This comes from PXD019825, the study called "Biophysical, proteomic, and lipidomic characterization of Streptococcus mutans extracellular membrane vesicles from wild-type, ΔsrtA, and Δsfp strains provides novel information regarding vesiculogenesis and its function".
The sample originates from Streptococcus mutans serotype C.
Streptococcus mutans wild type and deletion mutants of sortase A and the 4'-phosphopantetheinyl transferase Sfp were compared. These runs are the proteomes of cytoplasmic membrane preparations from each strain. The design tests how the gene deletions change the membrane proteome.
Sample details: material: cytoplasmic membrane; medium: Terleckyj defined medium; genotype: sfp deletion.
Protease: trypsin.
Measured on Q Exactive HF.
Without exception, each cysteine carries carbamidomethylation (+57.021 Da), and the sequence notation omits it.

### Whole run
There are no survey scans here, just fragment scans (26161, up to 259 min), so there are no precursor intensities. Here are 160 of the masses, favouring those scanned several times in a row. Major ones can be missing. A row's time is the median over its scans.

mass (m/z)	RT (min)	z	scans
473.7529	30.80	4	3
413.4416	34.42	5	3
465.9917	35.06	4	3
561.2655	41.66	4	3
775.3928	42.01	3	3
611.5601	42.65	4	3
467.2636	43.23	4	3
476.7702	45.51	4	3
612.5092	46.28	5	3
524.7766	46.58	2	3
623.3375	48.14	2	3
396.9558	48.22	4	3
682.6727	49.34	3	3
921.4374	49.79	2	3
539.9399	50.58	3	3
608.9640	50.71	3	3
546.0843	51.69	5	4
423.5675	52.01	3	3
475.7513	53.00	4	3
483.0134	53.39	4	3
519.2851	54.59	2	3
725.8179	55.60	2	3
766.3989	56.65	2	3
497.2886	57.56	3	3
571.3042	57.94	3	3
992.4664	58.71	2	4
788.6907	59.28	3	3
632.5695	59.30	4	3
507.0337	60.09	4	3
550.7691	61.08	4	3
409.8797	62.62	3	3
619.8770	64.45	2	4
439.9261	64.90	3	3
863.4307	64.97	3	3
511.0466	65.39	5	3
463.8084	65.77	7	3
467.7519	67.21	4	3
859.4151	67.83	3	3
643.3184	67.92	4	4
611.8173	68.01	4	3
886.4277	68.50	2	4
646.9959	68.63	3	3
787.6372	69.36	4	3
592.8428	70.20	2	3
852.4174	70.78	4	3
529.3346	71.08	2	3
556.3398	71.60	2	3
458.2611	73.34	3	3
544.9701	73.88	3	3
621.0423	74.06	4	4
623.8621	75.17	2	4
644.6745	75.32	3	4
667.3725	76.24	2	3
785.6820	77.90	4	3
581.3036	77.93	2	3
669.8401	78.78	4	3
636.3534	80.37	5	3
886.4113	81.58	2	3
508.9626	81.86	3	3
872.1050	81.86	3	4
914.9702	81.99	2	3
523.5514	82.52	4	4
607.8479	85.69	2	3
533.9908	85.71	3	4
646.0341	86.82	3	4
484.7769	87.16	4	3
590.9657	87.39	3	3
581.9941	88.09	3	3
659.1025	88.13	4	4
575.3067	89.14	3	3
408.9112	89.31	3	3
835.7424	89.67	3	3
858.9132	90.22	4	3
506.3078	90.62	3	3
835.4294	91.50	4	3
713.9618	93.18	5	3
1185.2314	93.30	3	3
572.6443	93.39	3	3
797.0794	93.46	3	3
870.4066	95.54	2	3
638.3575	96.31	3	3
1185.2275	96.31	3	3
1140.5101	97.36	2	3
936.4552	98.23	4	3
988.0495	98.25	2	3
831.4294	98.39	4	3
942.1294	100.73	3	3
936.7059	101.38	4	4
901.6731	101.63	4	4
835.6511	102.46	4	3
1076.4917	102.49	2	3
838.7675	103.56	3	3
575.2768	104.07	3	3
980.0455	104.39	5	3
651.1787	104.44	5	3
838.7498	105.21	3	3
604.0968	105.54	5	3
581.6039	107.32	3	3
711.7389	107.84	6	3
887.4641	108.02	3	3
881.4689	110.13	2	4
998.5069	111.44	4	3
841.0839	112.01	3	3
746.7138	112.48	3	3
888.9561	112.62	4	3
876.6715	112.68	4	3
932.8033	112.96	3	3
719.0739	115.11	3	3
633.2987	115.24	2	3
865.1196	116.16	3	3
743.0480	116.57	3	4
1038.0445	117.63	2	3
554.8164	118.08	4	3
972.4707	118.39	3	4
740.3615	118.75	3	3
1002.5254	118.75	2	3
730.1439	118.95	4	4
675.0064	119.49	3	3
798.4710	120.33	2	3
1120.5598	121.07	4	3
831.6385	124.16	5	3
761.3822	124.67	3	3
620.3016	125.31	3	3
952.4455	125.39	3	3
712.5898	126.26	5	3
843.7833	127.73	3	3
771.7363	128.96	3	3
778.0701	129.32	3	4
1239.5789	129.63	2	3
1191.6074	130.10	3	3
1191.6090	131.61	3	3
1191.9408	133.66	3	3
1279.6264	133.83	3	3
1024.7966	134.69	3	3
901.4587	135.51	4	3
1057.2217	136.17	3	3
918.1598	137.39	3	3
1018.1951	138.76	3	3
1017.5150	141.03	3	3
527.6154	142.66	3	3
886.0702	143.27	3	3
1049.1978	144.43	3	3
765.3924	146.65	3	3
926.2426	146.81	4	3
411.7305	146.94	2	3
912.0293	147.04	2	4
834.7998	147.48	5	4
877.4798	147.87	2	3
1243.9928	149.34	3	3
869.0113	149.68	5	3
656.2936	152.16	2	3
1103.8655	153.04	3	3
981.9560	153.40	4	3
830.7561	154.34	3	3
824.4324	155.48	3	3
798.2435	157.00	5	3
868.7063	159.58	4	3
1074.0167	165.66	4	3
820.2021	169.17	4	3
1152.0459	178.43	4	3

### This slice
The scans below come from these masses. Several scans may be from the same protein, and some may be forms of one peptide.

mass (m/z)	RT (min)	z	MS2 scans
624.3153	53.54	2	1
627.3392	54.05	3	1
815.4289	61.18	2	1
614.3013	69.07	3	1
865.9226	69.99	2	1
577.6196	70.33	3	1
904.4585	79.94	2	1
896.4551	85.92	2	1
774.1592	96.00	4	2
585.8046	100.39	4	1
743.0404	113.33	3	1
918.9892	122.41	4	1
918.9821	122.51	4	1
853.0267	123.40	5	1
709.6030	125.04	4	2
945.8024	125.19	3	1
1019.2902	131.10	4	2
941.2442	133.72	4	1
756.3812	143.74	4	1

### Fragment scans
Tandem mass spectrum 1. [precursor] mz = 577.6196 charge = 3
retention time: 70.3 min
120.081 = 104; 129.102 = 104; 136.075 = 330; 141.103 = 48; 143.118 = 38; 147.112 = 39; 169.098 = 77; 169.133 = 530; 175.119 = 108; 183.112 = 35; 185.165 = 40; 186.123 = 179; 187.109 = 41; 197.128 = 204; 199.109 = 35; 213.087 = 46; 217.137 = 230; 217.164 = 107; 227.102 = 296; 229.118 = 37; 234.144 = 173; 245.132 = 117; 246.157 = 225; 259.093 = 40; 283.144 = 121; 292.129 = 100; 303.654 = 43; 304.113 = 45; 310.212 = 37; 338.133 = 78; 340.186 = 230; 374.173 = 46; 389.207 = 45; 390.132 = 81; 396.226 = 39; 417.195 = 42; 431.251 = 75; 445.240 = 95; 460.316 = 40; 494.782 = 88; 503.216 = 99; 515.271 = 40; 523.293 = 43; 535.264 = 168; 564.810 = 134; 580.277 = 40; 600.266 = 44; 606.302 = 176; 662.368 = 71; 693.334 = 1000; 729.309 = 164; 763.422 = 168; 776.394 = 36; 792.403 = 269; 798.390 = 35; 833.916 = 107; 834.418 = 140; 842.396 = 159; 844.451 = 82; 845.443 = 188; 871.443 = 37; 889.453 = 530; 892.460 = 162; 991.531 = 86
Peptide candidates:
1. IMEEPELPVSATCVR, probability 99%
Source protein: Aspartate-semialdehyde dehydrogenase (asd, P10539)
Ion assignments: y1 175.119 | a2 217.137 | b2 245.132 | y5^2 303.654 | LPV internal 310.212 | PEL internal 340.186 | b3 374.173 | MEE internal 390.132 | y3-17 417.195 | b4 503.216 | y4 535.264 | b5 600.266 | y5 606.302 | y6 693.334 | b6 729.309 | y7 792.403 | b7 842.396 | y8-18 871.443 | y8 889.453

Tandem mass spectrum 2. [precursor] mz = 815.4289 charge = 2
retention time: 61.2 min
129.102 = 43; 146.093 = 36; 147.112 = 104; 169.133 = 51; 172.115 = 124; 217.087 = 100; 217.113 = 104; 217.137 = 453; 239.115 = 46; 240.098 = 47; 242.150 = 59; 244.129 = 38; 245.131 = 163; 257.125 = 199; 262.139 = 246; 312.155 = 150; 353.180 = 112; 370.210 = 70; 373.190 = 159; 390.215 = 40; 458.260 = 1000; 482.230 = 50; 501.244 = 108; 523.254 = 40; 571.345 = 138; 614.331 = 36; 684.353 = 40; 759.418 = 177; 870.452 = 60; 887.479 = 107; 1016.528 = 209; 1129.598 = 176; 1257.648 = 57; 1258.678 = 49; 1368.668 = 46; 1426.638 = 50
Peptide candidates:
1. MIQQLEQSTLPVDK, probability 99%
Source protein: Aspartate-semialdehyde dehydrogenase (asd, P10539)
Ion assignments: y1-18 129.102 | y1 147.112 | a2 217.137 | IQ internal 242.150 | y2-18 244.129 | b2 245.131 | QQ internal 257.125 | y2 262.139 | PVD internal 312.155 | IQQ internal 370.210 | b3 373.190 | y4 458.260 | b4 501.244 | y5 571.345 | b5 614.331 | y12-18^2 684.353 | y7 759.418 | y8-17 870.452 | y8 887.479 | y9 1016.528 | y10 1129.598 | y11 1257.648

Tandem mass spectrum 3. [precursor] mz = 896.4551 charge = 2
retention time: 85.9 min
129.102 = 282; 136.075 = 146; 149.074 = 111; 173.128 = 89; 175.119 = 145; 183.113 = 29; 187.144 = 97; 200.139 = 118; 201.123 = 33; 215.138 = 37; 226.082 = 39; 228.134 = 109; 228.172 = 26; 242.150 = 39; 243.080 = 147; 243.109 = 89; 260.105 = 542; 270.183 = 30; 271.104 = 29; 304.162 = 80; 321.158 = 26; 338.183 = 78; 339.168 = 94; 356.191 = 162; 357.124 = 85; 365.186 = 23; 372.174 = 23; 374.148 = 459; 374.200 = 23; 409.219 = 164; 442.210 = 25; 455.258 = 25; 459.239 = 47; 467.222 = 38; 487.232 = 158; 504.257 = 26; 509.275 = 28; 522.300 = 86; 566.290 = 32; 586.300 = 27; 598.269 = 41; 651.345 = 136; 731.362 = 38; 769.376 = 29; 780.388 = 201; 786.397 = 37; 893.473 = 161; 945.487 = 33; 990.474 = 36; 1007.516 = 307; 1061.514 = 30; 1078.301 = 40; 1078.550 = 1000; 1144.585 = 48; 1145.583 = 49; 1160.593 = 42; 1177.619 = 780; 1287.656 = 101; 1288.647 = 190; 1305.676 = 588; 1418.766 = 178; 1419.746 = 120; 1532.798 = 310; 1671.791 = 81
Peptide candidates:
1. MQNLQVANLEEIAYR, probability 99%
Source protein: Glucose-1-phosphate thymidylyltransferase (rmlA, P95778)
Ion assignments: Imm-Y 136.075 | y1 175.119 | NL-28 internal 200.139 | NL internal 228.134 | LQ internal 242.150 | b2-17 243.080 | QN internal 243.109 | b2 260.105 | y2-17 321.158 | y2 338.183 | QNL internal 356.191 | b3-17 357.124 | LEE internal 372.174 | b3 374.148 | y3 409.219 | NLQV internal 455.258 | a4 459.239 | b4 487.232 | y8^2 504.257 | y4 522.300 | b5-17 598.269 | y5 651.345 | y6 780.388 | y7 893.473 | y8 1007.516 | y9-17 1061.514 | y9 1078.550 | y10-17 1160.593 | y10 1177.619 | y11-18 1287.656 | y11-17 1288.647 | y11 1305.676 | y12 1418.766 | y13 1532.798

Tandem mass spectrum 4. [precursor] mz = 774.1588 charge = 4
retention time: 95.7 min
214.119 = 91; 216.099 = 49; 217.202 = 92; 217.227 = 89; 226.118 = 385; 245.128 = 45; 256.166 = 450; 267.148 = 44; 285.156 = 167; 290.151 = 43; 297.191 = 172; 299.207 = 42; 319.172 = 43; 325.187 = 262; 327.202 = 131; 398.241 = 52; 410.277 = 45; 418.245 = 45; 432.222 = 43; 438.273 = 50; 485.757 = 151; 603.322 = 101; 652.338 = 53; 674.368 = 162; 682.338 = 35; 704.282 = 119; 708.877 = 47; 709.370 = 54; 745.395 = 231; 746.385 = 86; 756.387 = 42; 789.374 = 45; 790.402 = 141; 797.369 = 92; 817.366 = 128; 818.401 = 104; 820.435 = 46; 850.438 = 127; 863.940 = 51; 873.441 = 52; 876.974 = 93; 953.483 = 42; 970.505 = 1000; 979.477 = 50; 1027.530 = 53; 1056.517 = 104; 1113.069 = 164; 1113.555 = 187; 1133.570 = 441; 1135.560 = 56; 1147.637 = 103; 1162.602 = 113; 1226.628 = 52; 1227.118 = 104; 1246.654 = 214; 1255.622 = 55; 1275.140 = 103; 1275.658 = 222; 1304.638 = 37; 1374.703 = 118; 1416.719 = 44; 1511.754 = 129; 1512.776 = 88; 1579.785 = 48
Peptide candidates:
1. AAIAAFPGAVLEDDIKHQIYPQAANAVGSR, probability 99%
Source protein: Aspartate-semialdehyde dehydrogenase (asd, P10539)
Ion assignments: PQ internal 226.118 | y2-17 245.128 | b3 256.166 | NAV internal 285.156 | AAF internal 290.151 | a4 299.207 | y3 319.172 | PGAV internal 325.187 | b4 327.202 | b5 398.241 | y4 418.245 | PGAVL internal 438.273 | y10^2 485.757 | y6 603.322 | y7 674.368 | y8 745.395 | y14^2 756.387 | y15^2 820.435 | y24^3 850.438 | y9 873.441 | y16^2 876.974 | y10-17 953.483 | y10 970.505 | y19^2 1056.517 | y20^2 1113.069 | y11 1133.570 | y21^2 1162.602 | b13 1226.628 | y12 1246.654 | y24^2 1275.140 | y13 1374.703 | b28^2 1416.719 | y14 1511.754

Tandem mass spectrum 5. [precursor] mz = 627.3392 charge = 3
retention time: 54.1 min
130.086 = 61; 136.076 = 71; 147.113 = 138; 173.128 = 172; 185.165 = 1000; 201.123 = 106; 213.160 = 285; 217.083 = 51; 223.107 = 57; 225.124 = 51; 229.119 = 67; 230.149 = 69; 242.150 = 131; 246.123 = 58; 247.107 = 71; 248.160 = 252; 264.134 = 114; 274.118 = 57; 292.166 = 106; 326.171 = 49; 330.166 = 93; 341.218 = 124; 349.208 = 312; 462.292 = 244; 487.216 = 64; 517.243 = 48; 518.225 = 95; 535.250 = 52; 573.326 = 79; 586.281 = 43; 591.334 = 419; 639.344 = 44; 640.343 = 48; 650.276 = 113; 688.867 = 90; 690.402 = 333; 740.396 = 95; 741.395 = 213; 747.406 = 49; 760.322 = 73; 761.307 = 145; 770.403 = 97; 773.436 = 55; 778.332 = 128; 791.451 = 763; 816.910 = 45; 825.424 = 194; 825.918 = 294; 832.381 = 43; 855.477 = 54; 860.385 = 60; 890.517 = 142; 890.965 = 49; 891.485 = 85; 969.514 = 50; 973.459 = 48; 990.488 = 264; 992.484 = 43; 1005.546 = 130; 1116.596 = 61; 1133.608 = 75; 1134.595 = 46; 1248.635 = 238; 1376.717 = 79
Peptide candidates:
1. VLQYKDQDVTVELTTK, probability 99%
Source protein: Aspartate-semialdehyde dehydrogenase (asd, P10539)
Ion assignments: y1-17 130.086 | Imm-Y 136.076 | y1 147.113 | VT-28 internal 173.128 | a2 185.165 | VT internal 201.123 | b2 213.160 | VE internal 229.119 | y2-18 230.149 | LQ internal 242.150 | y2 248.160 | YK internal 292.166 | TVE internal 330.166 | b3 341.218 | y3 349.208 | y4 462.292 | KDQD internal 487.216 | QYKD internal 535.250 | y5-18 573.326 | y5 591.334 | y12^2 688.867 | y6 690.402 | b6 747.406 | y13^2 770.403 | y7-18 773.436 | y7 791.451 | y14-18^2 825.424 | y14-17^2 825.918 | y8 890.517 | y15^2 890.965 | b8-17 973.459 | b8 990.488 | y9 1005.546 | y10 1133.608 | y11 1248.635 | y12 1376.717

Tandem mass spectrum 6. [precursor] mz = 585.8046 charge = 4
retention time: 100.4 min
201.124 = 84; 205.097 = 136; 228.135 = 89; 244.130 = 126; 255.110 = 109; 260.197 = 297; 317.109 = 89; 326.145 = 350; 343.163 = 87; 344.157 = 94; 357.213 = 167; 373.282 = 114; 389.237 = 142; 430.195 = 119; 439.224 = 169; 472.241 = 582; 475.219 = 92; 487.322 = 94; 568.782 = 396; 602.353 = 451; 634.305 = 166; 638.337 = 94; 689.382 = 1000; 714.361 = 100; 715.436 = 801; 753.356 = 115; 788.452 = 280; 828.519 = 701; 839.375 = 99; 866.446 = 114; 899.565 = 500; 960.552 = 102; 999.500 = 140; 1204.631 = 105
Peptide candidates:
1. KDLDIEN(deam)GIHMWVVSDNLLK, probability 90%
Source protein: Aspartate-semialdehyde dehydrogenase (asd, P10539)
Ion assignments: NL internal 228.135 | b2 244.130 | y2 260.197 | SDN internal 317.109 | DNL internal 343.163 | b3 357.213 | y3 373.282 | SDNL internal 430.195 | b4 472.241 | y4 487.322 | b10^2 568.782 | y5 602.353 | b11^2 634.305 | y6 689.382 | b6 714.361 | y7 788.452 | b9 999.500 | y10 1204.631

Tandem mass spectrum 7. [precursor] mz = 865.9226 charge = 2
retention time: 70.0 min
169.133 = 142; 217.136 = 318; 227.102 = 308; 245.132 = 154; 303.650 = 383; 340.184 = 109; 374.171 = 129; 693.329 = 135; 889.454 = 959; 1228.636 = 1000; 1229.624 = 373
The same neutral mass as scan 1, at another charge and at about the same time. The peaks in common include scan 1's b2, b3, y6 and y8.
Peptide candidates:
1. IMEEPELPVSATCVR, probability 90%
Source protein: Aspartate-semialdehyde dehydrogenase (asd, P10539)
Ion assignments: a2 217.136 | EP internal 227.102 | b2 245.132 | PEL internal 340.184 | b3 374.171 | y6 693.329 | y8 889.454 | y11 1228.636

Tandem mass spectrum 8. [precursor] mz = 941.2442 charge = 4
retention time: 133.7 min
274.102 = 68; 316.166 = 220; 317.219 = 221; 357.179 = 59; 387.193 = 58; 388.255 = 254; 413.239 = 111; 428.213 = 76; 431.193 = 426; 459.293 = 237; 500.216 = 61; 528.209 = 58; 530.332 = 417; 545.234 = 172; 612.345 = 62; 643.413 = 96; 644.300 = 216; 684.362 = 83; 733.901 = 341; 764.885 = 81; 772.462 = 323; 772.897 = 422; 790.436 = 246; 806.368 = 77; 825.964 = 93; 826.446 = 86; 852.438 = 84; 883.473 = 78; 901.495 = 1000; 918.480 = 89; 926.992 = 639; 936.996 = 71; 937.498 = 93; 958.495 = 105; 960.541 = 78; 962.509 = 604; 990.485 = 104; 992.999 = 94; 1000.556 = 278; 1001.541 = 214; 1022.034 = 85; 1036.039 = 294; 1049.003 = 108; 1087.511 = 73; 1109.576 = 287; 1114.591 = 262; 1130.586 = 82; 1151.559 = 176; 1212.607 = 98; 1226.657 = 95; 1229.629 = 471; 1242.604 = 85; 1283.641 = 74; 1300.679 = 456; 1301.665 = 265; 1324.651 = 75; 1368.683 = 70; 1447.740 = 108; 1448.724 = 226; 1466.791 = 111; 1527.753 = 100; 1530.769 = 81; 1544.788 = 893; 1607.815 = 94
Peptide candidates:
1. IAIDQAKDRLDGAVLASDAFFPFADNVEEIAAAGIK, probability 99%
Source protein: Bifunctional purine biosynthesis protein PurH (purH, Q8DWK8)
Ion assignments: ASD internal 274.102 | PFA internal 316.166 | y3 317.219 | IDQ internal 357.179 | y4 388.255 | b4 413.239 | AIDQ internal 428.213 | PFAD internal 431.193 | y5 459.293 | y6 530.332 | PFADN internal 545.234 | b6 612.345 | y7 643.413 | PFADNV internal 644.300 | b13^2 684.362 | b14^2 733.901 | y8 772.462 | y15^2 772.897 | b15^2 790.436 | b16^2 825.964 | y9-18 883.473 | y9 901.495 | b18-17^2 918.480 | b18^2 926.992 | precursor-17^4 936.996 | b19^2 962.509 | y10 1000.556 | b20^2 1036.039 | b21^2 1109.576 | y11 1114.591 | y12-17 1212.607 | y12 1229.629 | y13-17 1283.641 | y13 1300.679 | b25^2 1324.651 | y14 1447.740 | b14 1466.791 | y15-17 1527.753 | y15 1544.788 | b30-18^2 1607.815

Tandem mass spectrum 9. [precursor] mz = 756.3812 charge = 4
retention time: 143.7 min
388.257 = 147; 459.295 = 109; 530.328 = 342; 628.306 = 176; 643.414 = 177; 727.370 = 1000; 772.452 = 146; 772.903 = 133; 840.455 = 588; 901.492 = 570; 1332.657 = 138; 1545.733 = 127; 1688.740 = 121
Relative to scan 8, this peptide measures about 739.45 Da lighter. Recurring here: scan 8's y4, y5, y6, y7, y8, y9 and y15^2.
Peptide candidates:
1. DRLDGAVLASDAFFPFADNVEEIAAAGIK, probability 90%
Source protein: Bifunctional purine biosynthesis protein PurH (purH, Q8DWK8)
Ion assignments: y4 388.257 | y5 459.295 | y6 530.328 | b6 628.306 | y7 643.414 | b7 727.370 | y8 772.452 | y15^2 772.903 | b8 840.455 | y9 901.492

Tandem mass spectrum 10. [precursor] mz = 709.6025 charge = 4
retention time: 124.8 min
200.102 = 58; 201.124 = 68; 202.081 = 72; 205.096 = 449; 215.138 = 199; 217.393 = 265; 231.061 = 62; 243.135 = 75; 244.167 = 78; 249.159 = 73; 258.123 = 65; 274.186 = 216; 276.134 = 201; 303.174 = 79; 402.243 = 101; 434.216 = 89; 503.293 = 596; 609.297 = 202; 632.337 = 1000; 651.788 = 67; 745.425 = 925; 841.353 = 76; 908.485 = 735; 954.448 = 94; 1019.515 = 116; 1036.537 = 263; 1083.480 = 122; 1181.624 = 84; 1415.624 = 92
Peptide candidates:
1. GFAWLDTGTHESLLEAAQYIETVQR, probability 90%
Source protein: Glucose-1-phosphate thymidylyltransferase (rmlA, P95778)
Ion assignments: AQ internal 200.102 | SL internal 201.124 | b2 205.096 | LE-28 internal 215.138 | LE internal 243.135 | b3-18 258.123 | b3 276.134 | y2 303.174 | y3 402.243 | y4 503.293 | y5 632.337 | b12^2 651.788 | y6 745.425 | y7 908.485 | y8-17 1019.515 | y8 1036.537

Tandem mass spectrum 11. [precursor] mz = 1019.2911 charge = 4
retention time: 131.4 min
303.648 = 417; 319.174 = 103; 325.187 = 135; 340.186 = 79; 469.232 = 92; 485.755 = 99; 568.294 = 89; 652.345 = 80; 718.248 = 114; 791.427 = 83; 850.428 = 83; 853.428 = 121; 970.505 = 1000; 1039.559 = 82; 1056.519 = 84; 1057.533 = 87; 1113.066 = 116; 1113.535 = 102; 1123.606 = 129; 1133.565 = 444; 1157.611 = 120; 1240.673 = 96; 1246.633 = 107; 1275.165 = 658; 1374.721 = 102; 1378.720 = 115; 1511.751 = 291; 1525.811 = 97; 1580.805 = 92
Against scan 4, the neutral mass is about 980.53 Da heavier. Shared peaks include scan 4's y11, y12, y13, y14, y19^2, y20^2, y24^2 and y24^3.
Peptide candidates:
1. DVAPIEEVKAAIAAFPGAVLEDDIKHQIYPQAANAVGSR, probability 90%
Source protein: Aspartate-semialdehyde dehydrogenase (asd, P10539)
Ion assignments: y3 319.174 | PGAV internal 325.187 | PIE internal 340.186 | y10^2 485.755 | PIEEV internal 568.294 | y24^3 850.428 | b8 853.428 | y10 970.505 | y19^2 1056.519 | y20^2 1113.066 | b11 1123.606 | y11 1133.565 | y12 1246.633 | y24^2 1275.165 | y13 1374.721 | y14 1511.751 | b15 1525.811

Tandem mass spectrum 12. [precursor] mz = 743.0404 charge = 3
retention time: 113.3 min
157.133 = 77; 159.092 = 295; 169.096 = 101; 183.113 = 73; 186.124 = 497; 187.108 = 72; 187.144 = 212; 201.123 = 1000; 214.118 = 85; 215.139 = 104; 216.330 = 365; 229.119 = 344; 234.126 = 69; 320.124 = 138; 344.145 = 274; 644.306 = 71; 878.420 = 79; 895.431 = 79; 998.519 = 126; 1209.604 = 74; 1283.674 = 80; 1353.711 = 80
Peptide candidates:
1. DLDIENGIHM(ox)WVVSDNLLK, probability 60%
Source protein: Aspartate-semialdehyde dehydrogenase (asd, P10539), if the peptide is right
Ion assignments: Imm-W 159.092 | VS-18 internal 169.096 | VS internal 187.108 | y3^2 187.144 | a2 201.123 | b2 229.119 | b3 344.145

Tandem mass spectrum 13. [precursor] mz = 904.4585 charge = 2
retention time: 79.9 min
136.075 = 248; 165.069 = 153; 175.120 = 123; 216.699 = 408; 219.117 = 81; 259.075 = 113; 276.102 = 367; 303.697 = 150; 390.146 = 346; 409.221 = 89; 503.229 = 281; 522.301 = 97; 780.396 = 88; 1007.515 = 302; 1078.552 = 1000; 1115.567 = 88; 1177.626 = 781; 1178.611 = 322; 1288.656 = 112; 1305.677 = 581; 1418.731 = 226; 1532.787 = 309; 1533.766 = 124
Relative to scan 3, this peptide measures about 16.01 Da heavier. Recurring here: scan 3's y1, y3, y4, y6, y8, y9, y10 and y11. Shifted by that mass: that scan's b3 to 390.146, b4 to 503.229.
Peptide candidates:
1. M(ox)QNLQVANLEEIAYR, probability 99%
Source protein: Glucose-1-phosphate thymidylyltransferase (rmlA, P95778)
Ion assignments: Imm-Y 136.075 | y1 175.120 | b2-17 259.075 | b2 276.102 | b3 390.146 | y3 409.221 | b4 503.229 | y4 522.301 | y6 780.396 | y8 1007.515 | y9 1078.552 | y10 1177.626 | y11-17 1288.656 | y11 1305.677

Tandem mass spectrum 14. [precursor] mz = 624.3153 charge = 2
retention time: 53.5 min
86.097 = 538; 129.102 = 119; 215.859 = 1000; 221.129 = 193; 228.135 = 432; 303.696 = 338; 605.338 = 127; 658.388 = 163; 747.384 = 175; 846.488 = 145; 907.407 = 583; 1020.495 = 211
Peptide candidates:
1. AGVLCAQEMIR, probability 90%
Source protein: Sugar ABC transporter substrate-binding protein (IGS65_008810, A0AAX1K1Y3)
Ion assignments: Imm-L/I 86.097 | b3 228.135 | y6 747.384 | y7 907.407 | y8 1020.495

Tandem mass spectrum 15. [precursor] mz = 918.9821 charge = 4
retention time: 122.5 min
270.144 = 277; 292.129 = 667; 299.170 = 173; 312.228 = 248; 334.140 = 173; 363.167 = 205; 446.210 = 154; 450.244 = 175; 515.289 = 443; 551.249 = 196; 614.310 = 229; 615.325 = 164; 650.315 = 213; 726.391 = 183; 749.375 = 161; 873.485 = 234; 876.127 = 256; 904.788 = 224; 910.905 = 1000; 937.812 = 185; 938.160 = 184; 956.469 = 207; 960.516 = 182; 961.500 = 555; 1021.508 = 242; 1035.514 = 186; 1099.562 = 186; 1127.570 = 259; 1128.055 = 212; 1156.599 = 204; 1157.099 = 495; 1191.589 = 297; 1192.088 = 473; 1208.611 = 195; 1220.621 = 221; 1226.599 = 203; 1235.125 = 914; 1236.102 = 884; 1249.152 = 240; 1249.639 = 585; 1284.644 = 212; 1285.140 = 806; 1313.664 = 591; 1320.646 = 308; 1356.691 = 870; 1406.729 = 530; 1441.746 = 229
Peptide candidates:
1. VIVSTYQAVSGAGQSAINETVREIKEVVNDGVDPK, probability 90%
Source protein: Aspartate-semialdehyde dehydrogenase (asd, P10539)
Ion assignments: QAV internal 299.170 | b3 312.228 | YQA internal 363.167 | y5 515.289 | y26^3 904.788 | y27^3 937.812 | y28^3 961.500 | y21^2 1156.599 | y21^2 M+1 1157.099 | y22^2 1220.621 | y23^2 1249.152 | y24^2 1284.644 | y26^2 1356.691 | b27-18^2 1406.729 | y13 1441.746

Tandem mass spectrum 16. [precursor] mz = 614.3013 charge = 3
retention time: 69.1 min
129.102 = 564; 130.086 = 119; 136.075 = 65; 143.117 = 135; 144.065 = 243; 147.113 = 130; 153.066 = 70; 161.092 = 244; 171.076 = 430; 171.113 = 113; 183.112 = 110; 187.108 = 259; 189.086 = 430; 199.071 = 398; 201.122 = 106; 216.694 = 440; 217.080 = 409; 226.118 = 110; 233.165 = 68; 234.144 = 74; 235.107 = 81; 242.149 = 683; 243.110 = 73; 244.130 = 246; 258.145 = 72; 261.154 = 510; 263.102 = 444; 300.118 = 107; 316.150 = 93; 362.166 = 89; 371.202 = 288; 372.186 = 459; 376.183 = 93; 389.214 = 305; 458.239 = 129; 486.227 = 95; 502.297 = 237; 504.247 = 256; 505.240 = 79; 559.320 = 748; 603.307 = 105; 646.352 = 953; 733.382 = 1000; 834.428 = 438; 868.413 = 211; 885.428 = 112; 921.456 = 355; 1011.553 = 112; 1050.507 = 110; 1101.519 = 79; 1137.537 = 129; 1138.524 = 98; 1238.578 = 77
Peptide candidates:
1. AGIFDVTSESTSSGLQNK, probability 99%
Source protein: NCS2 family permease (IGS65_005830, A0AAX1K1M6)
Ion assignments: y1-18 129.102 | y1-17 130.086 | GI-28 internal 143.117 | y1 147.113 | TS-28 internal 161.092 | TS-18 internal 171.076 | GI internal 171.113 | VT-18 internal 183.112 | TS internal 189.086 | SE-18 internal 199.071 | VT internal 201.122 | SE internal 217.080 | FD-28 internal 235.107 | b3 242.149 | QN internal 243.110 | y2-17 244.130 | SGL internal 258.145 | y2 261.154 | FD internal 263.102 | DVT internal 316.150 | b4-18 371.202 | y3-17 372.186 | IFD internal 376.183 | b4 389.214 | b5-18 486.227 | y4 502.297 | b5 504.247 | y5 559.320 | b6 603.307 | y6 646.352 | y7 733.382 | y8 834.428 | y17^2 885.428 | y9 921.456 | y10 1050.507 | y11 1137.537 | y12 1238.578

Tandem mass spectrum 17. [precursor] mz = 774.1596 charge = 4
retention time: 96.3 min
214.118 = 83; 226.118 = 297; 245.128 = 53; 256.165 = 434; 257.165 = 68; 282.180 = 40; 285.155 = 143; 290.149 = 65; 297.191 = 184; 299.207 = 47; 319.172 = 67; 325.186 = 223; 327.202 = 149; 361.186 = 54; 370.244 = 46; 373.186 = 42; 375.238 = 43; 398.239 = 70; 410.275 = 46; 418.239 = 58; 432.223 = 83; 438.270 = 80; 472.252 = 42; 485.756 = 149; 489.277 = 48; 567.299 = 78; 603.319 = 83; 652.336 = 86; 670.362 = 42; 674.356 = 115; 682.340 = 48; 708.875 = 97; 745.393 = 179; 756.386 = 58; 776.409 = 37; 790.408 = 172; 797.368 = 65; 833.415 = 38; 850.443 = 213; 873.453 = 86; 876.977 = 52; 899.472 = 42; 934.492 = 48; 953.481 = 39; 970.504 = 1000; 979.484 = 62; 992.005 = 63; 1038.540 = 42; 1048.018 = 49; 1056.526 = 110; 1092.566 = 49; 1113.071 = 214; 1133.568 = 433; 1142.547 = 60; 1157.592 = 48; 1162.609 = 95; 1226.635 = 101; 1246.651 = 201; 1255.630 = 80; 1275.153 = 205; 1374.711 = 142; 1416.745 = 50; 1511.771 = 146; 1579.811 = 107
The same precursor as scan 4. The peaks in common include that scan's y14, y14^2, y16^2, y19^2, y20^2, y21^2, y24^2 and y24^3.
Peptide candidates:
1. AAIAAFPGAVLEDDIKHQIYPQAANAVGSR, probability 99%
Source protein: Aspartate-semialdehyde dehydrogenase (asd, P10539)
Ion assignments: PQ internal 226.118 | FP internal 245.128 | b3 256.165 | NAV internal 285.155 | AAF internal 290.149 | a4 299.207 | y3 319.172 | PGAV internal 325.186 | b4 327.202 | a5 370.244 | AFPG internal 373.186 | b5 398.239 | y4 418.239 | PGAVL internal 438.270 | y5-17 472.252 | y10^2 485.756 | y5 489.277 | y6 603.319 | y7 674.356 | y8 745.393 | y14^2 756.386 | y24^3 850.443 | y9 873.453 | y16^2 876.977 | y17^2 934.492 | y10-17 953.481 | y10 970.504 | y18^2 992.005 | y19-17^2 1048.018 | y19^2 1056.526 | y20^2 1113.071 | y11 1133.568 | y21^2 1162.609 | b13 1226.635 | y12 1246.651 | y24^2 1275.153 | y13 1374.711 | b28^2 1416.745 | y14 1511.771

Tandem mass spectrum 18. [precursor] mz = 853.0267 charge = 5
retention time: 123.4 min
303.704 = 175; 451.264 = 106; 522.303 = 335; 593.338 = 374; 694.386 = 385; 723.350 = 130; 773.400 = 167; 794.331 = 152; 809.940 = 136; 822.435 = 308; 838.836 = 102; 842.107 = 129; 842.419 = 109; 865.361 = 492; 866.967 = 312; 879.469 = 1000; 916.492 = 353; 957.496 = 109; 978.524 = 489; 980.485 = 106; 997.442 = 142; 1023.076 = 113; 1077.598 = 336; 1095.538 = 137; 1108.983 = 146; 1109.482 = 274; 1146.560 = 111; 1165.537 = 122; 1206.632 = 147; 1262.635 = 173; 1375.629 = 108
Peptide candidates: no confident match

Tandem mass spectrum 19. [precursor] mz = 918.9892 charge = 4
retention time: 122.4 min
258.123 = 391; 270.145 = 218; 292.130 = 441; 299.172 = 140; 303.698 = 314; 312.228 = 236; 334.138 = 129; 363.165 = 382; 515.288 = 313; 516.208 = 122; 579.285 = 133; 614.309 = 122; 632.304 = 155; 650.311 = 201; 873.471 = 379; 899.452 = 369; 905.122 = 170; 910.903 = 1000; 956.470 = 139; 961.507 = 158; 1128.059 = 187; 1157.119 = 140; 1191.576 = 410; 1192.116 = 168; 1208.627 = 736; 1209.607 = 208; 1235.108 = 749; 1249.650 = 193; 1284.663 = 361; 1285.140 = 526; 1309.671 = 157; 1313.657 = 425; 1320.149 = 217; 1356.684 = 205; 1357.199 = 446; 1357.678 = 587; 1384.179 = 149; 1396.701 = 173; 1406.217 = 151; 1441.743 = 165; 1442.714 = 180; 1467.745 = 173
Same precursor as scan 15 and at about the same time. Recurring here: that scan's b3, y5, y13, y24^2, y26^2 and y28^3.
Peptide candidates:
1. VIVSTYQAVSGAGQSAINETVREIKEVVNDGVDPK, probability 60%
Source protein: Aspartate-semialdehyde dehydrogenase (asd, P10539), if the peptide is right
Ion assignments: QAV internal 299.172 | b3 312.228 | YQA internal 363.165 | y5 515.288 | y28^3 961.507 | y24^2 1284.663 | y26^2 1356.684 | b26-18^2 1357.199 | b26-17^2 1357.678 | y27^2 1406.217 | y13 1441.743

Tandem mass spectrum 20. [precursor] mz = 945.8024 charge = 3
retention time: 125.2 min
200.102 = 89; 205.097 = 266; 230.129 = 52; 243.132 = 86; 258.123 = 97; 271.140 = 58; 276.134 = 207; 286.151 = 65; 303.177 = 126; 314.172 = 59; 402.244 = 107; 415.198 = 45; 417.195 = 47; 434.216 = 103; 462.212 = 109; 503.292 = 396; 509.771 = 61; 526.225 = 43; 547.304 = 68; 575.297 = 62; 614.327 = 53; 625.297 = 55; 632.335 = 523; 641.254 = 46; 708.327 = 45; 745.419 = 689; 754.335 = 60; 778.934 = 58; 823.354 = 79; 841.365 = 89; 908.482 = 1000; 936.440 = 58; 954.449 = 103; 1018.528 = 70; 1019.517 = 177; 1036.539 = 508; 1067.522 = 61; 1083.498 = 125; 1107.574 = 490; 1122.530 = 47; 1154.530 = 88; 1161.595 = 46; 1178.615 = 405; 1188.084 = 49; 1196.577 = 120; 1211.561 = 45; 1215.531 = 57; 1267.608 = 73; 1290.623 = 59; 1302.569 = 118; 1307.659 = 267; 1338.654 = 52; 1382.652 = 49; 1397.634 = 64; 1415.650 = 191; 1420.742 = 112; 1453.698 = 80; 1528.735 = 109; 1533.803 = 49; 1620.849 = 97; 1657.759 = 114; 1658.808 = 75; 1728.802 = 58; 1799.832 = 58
The same neutral mass as scan 10, in a different charge state and at about the same time. The peaks in common include that scan's b3, y2, y3, y4, y5, y6, y7 and y8.
Peptide candidates:
1. GFAWLDTGTHESLLEAAQYIETVQR, probability 99%
Source protein: Glucose-1-phosphate thymidylyltransferase (rmlA, P95778)
Ion assignments: AQ internal 200.102 | b2 205.097 | LE internal 243.132 | b3-18 258.123 | AAQ internal 271.140 | b3 276.134 | y2-17 286.151 | y2 303.177 | LEA internal 314.172 | y3 402.244 | WLD internal 415.198 | a4 434.216 | b4 462.212 | y4 503.292 | y8-18^2 509.771 | a5 547.304 | b5 575.297 | y5-18 614.327 | y5 632.335 | b13^2 708.327 | y6 745.419 | y7 908.482 | y8-18 1018.528 | y8-17 1019.517 | y8 1036.539 | y9 1107.574 | y20-17^2 1122.530 | y10-17 1161.595 | y10 1178.615 | b11 1215.531 | y11-17 1290.623 | b12 1302.569 | y11 1307.659 | b13-18 1397.634 | b13 1415.650 | y12 1420.742 | b14 1528.735 | y14 1620.849 | b16 1728.802

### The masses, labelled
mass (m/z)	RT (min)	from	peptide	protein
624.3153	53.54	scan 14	AGVLCAQEMIR	Sugar ABC transporter substrate-binding protein (A0AAX1K1Y3)
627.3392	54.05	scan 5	VLQYKDQDVTVELTTK	asd
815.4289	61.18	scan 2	MIQQLEQSTLPVDK	asd
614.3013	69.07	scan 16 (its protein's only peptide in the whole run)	AGIFDVTSESTSSGLQNK	NCS2 family permease (A0AAX1K1M6) (rests on one peptide)
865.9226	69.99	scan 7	IMEEPELPVSATCVR	asd
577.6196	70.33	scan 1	IMEEPELPVSATCVR	asd
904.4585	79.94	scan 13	M(ox)QNLQVANLEEIAYR	rmlA
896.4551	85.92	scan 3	MQNLQVANLEEIAYR	rmlA
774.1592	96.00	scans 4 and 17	AAIAAFPGAVLEDDIKHQIYPQAANAVGSR	asd
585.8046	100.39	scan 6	KDLDIEN(deam)GIHMWVVSDNLLK	asd
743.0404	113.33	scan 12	DLDIENGIHM(ox)WVVSDNLLK (uncertain)	asd, if the peptide is right
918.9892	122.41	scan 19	VIVSTYQAVSGAGQSAINETVREIKEVVNDGVDPK (uncertain)	asd, if the peptide is right
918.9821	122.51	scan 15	VIVSTYQAVSGAGQSAINETVREIKEVVNDGVDPK	asd
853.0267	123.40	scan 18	not assigned	-
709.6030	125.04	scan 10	GFAWLDTGTHESLLEAAQYIETVQR	rmlA
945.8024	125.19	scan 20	GFAWLDTGTHESLLEAAQYIETVQR	rmlA
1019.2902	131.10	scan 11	DVAPIEEVKAAIAAFPGAVLEDDIKHQIYPQAANAVGSR	asd
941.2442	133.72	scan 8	IAIDQAKDRLDGAVLASDAFFPFADNVEEIAAAGIK	purH
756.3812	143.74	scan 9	DRLDGAVLASDAFFPFADNVEEIAAAGIK	purH

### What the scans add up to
- Scans 1, 2, 4, 5, 6, 7, 11, 15 and 17: 7 peptides of Aspartate-semialdehyde dehydrogenase (asd, P10539). These scans cover residues 18-31, 44-59, 149-183, 231-245, 262-300 and 309-328 of its 358 residues. Scans 12 and 19 may belong here too.
- Scans 3, 10, 13 and 20: 2 peptides of Glucose-1-phosphate thymidylyltransferase (rmlA, P95778). These scans cover residues 218-257 of its 289 residues.
- Scans 8 and 9: 2 peptides of Bifunctional purine biosynthesis protein PurH (purH, Q8DWK8). These scans cover residues 445-480 of its 515 residues.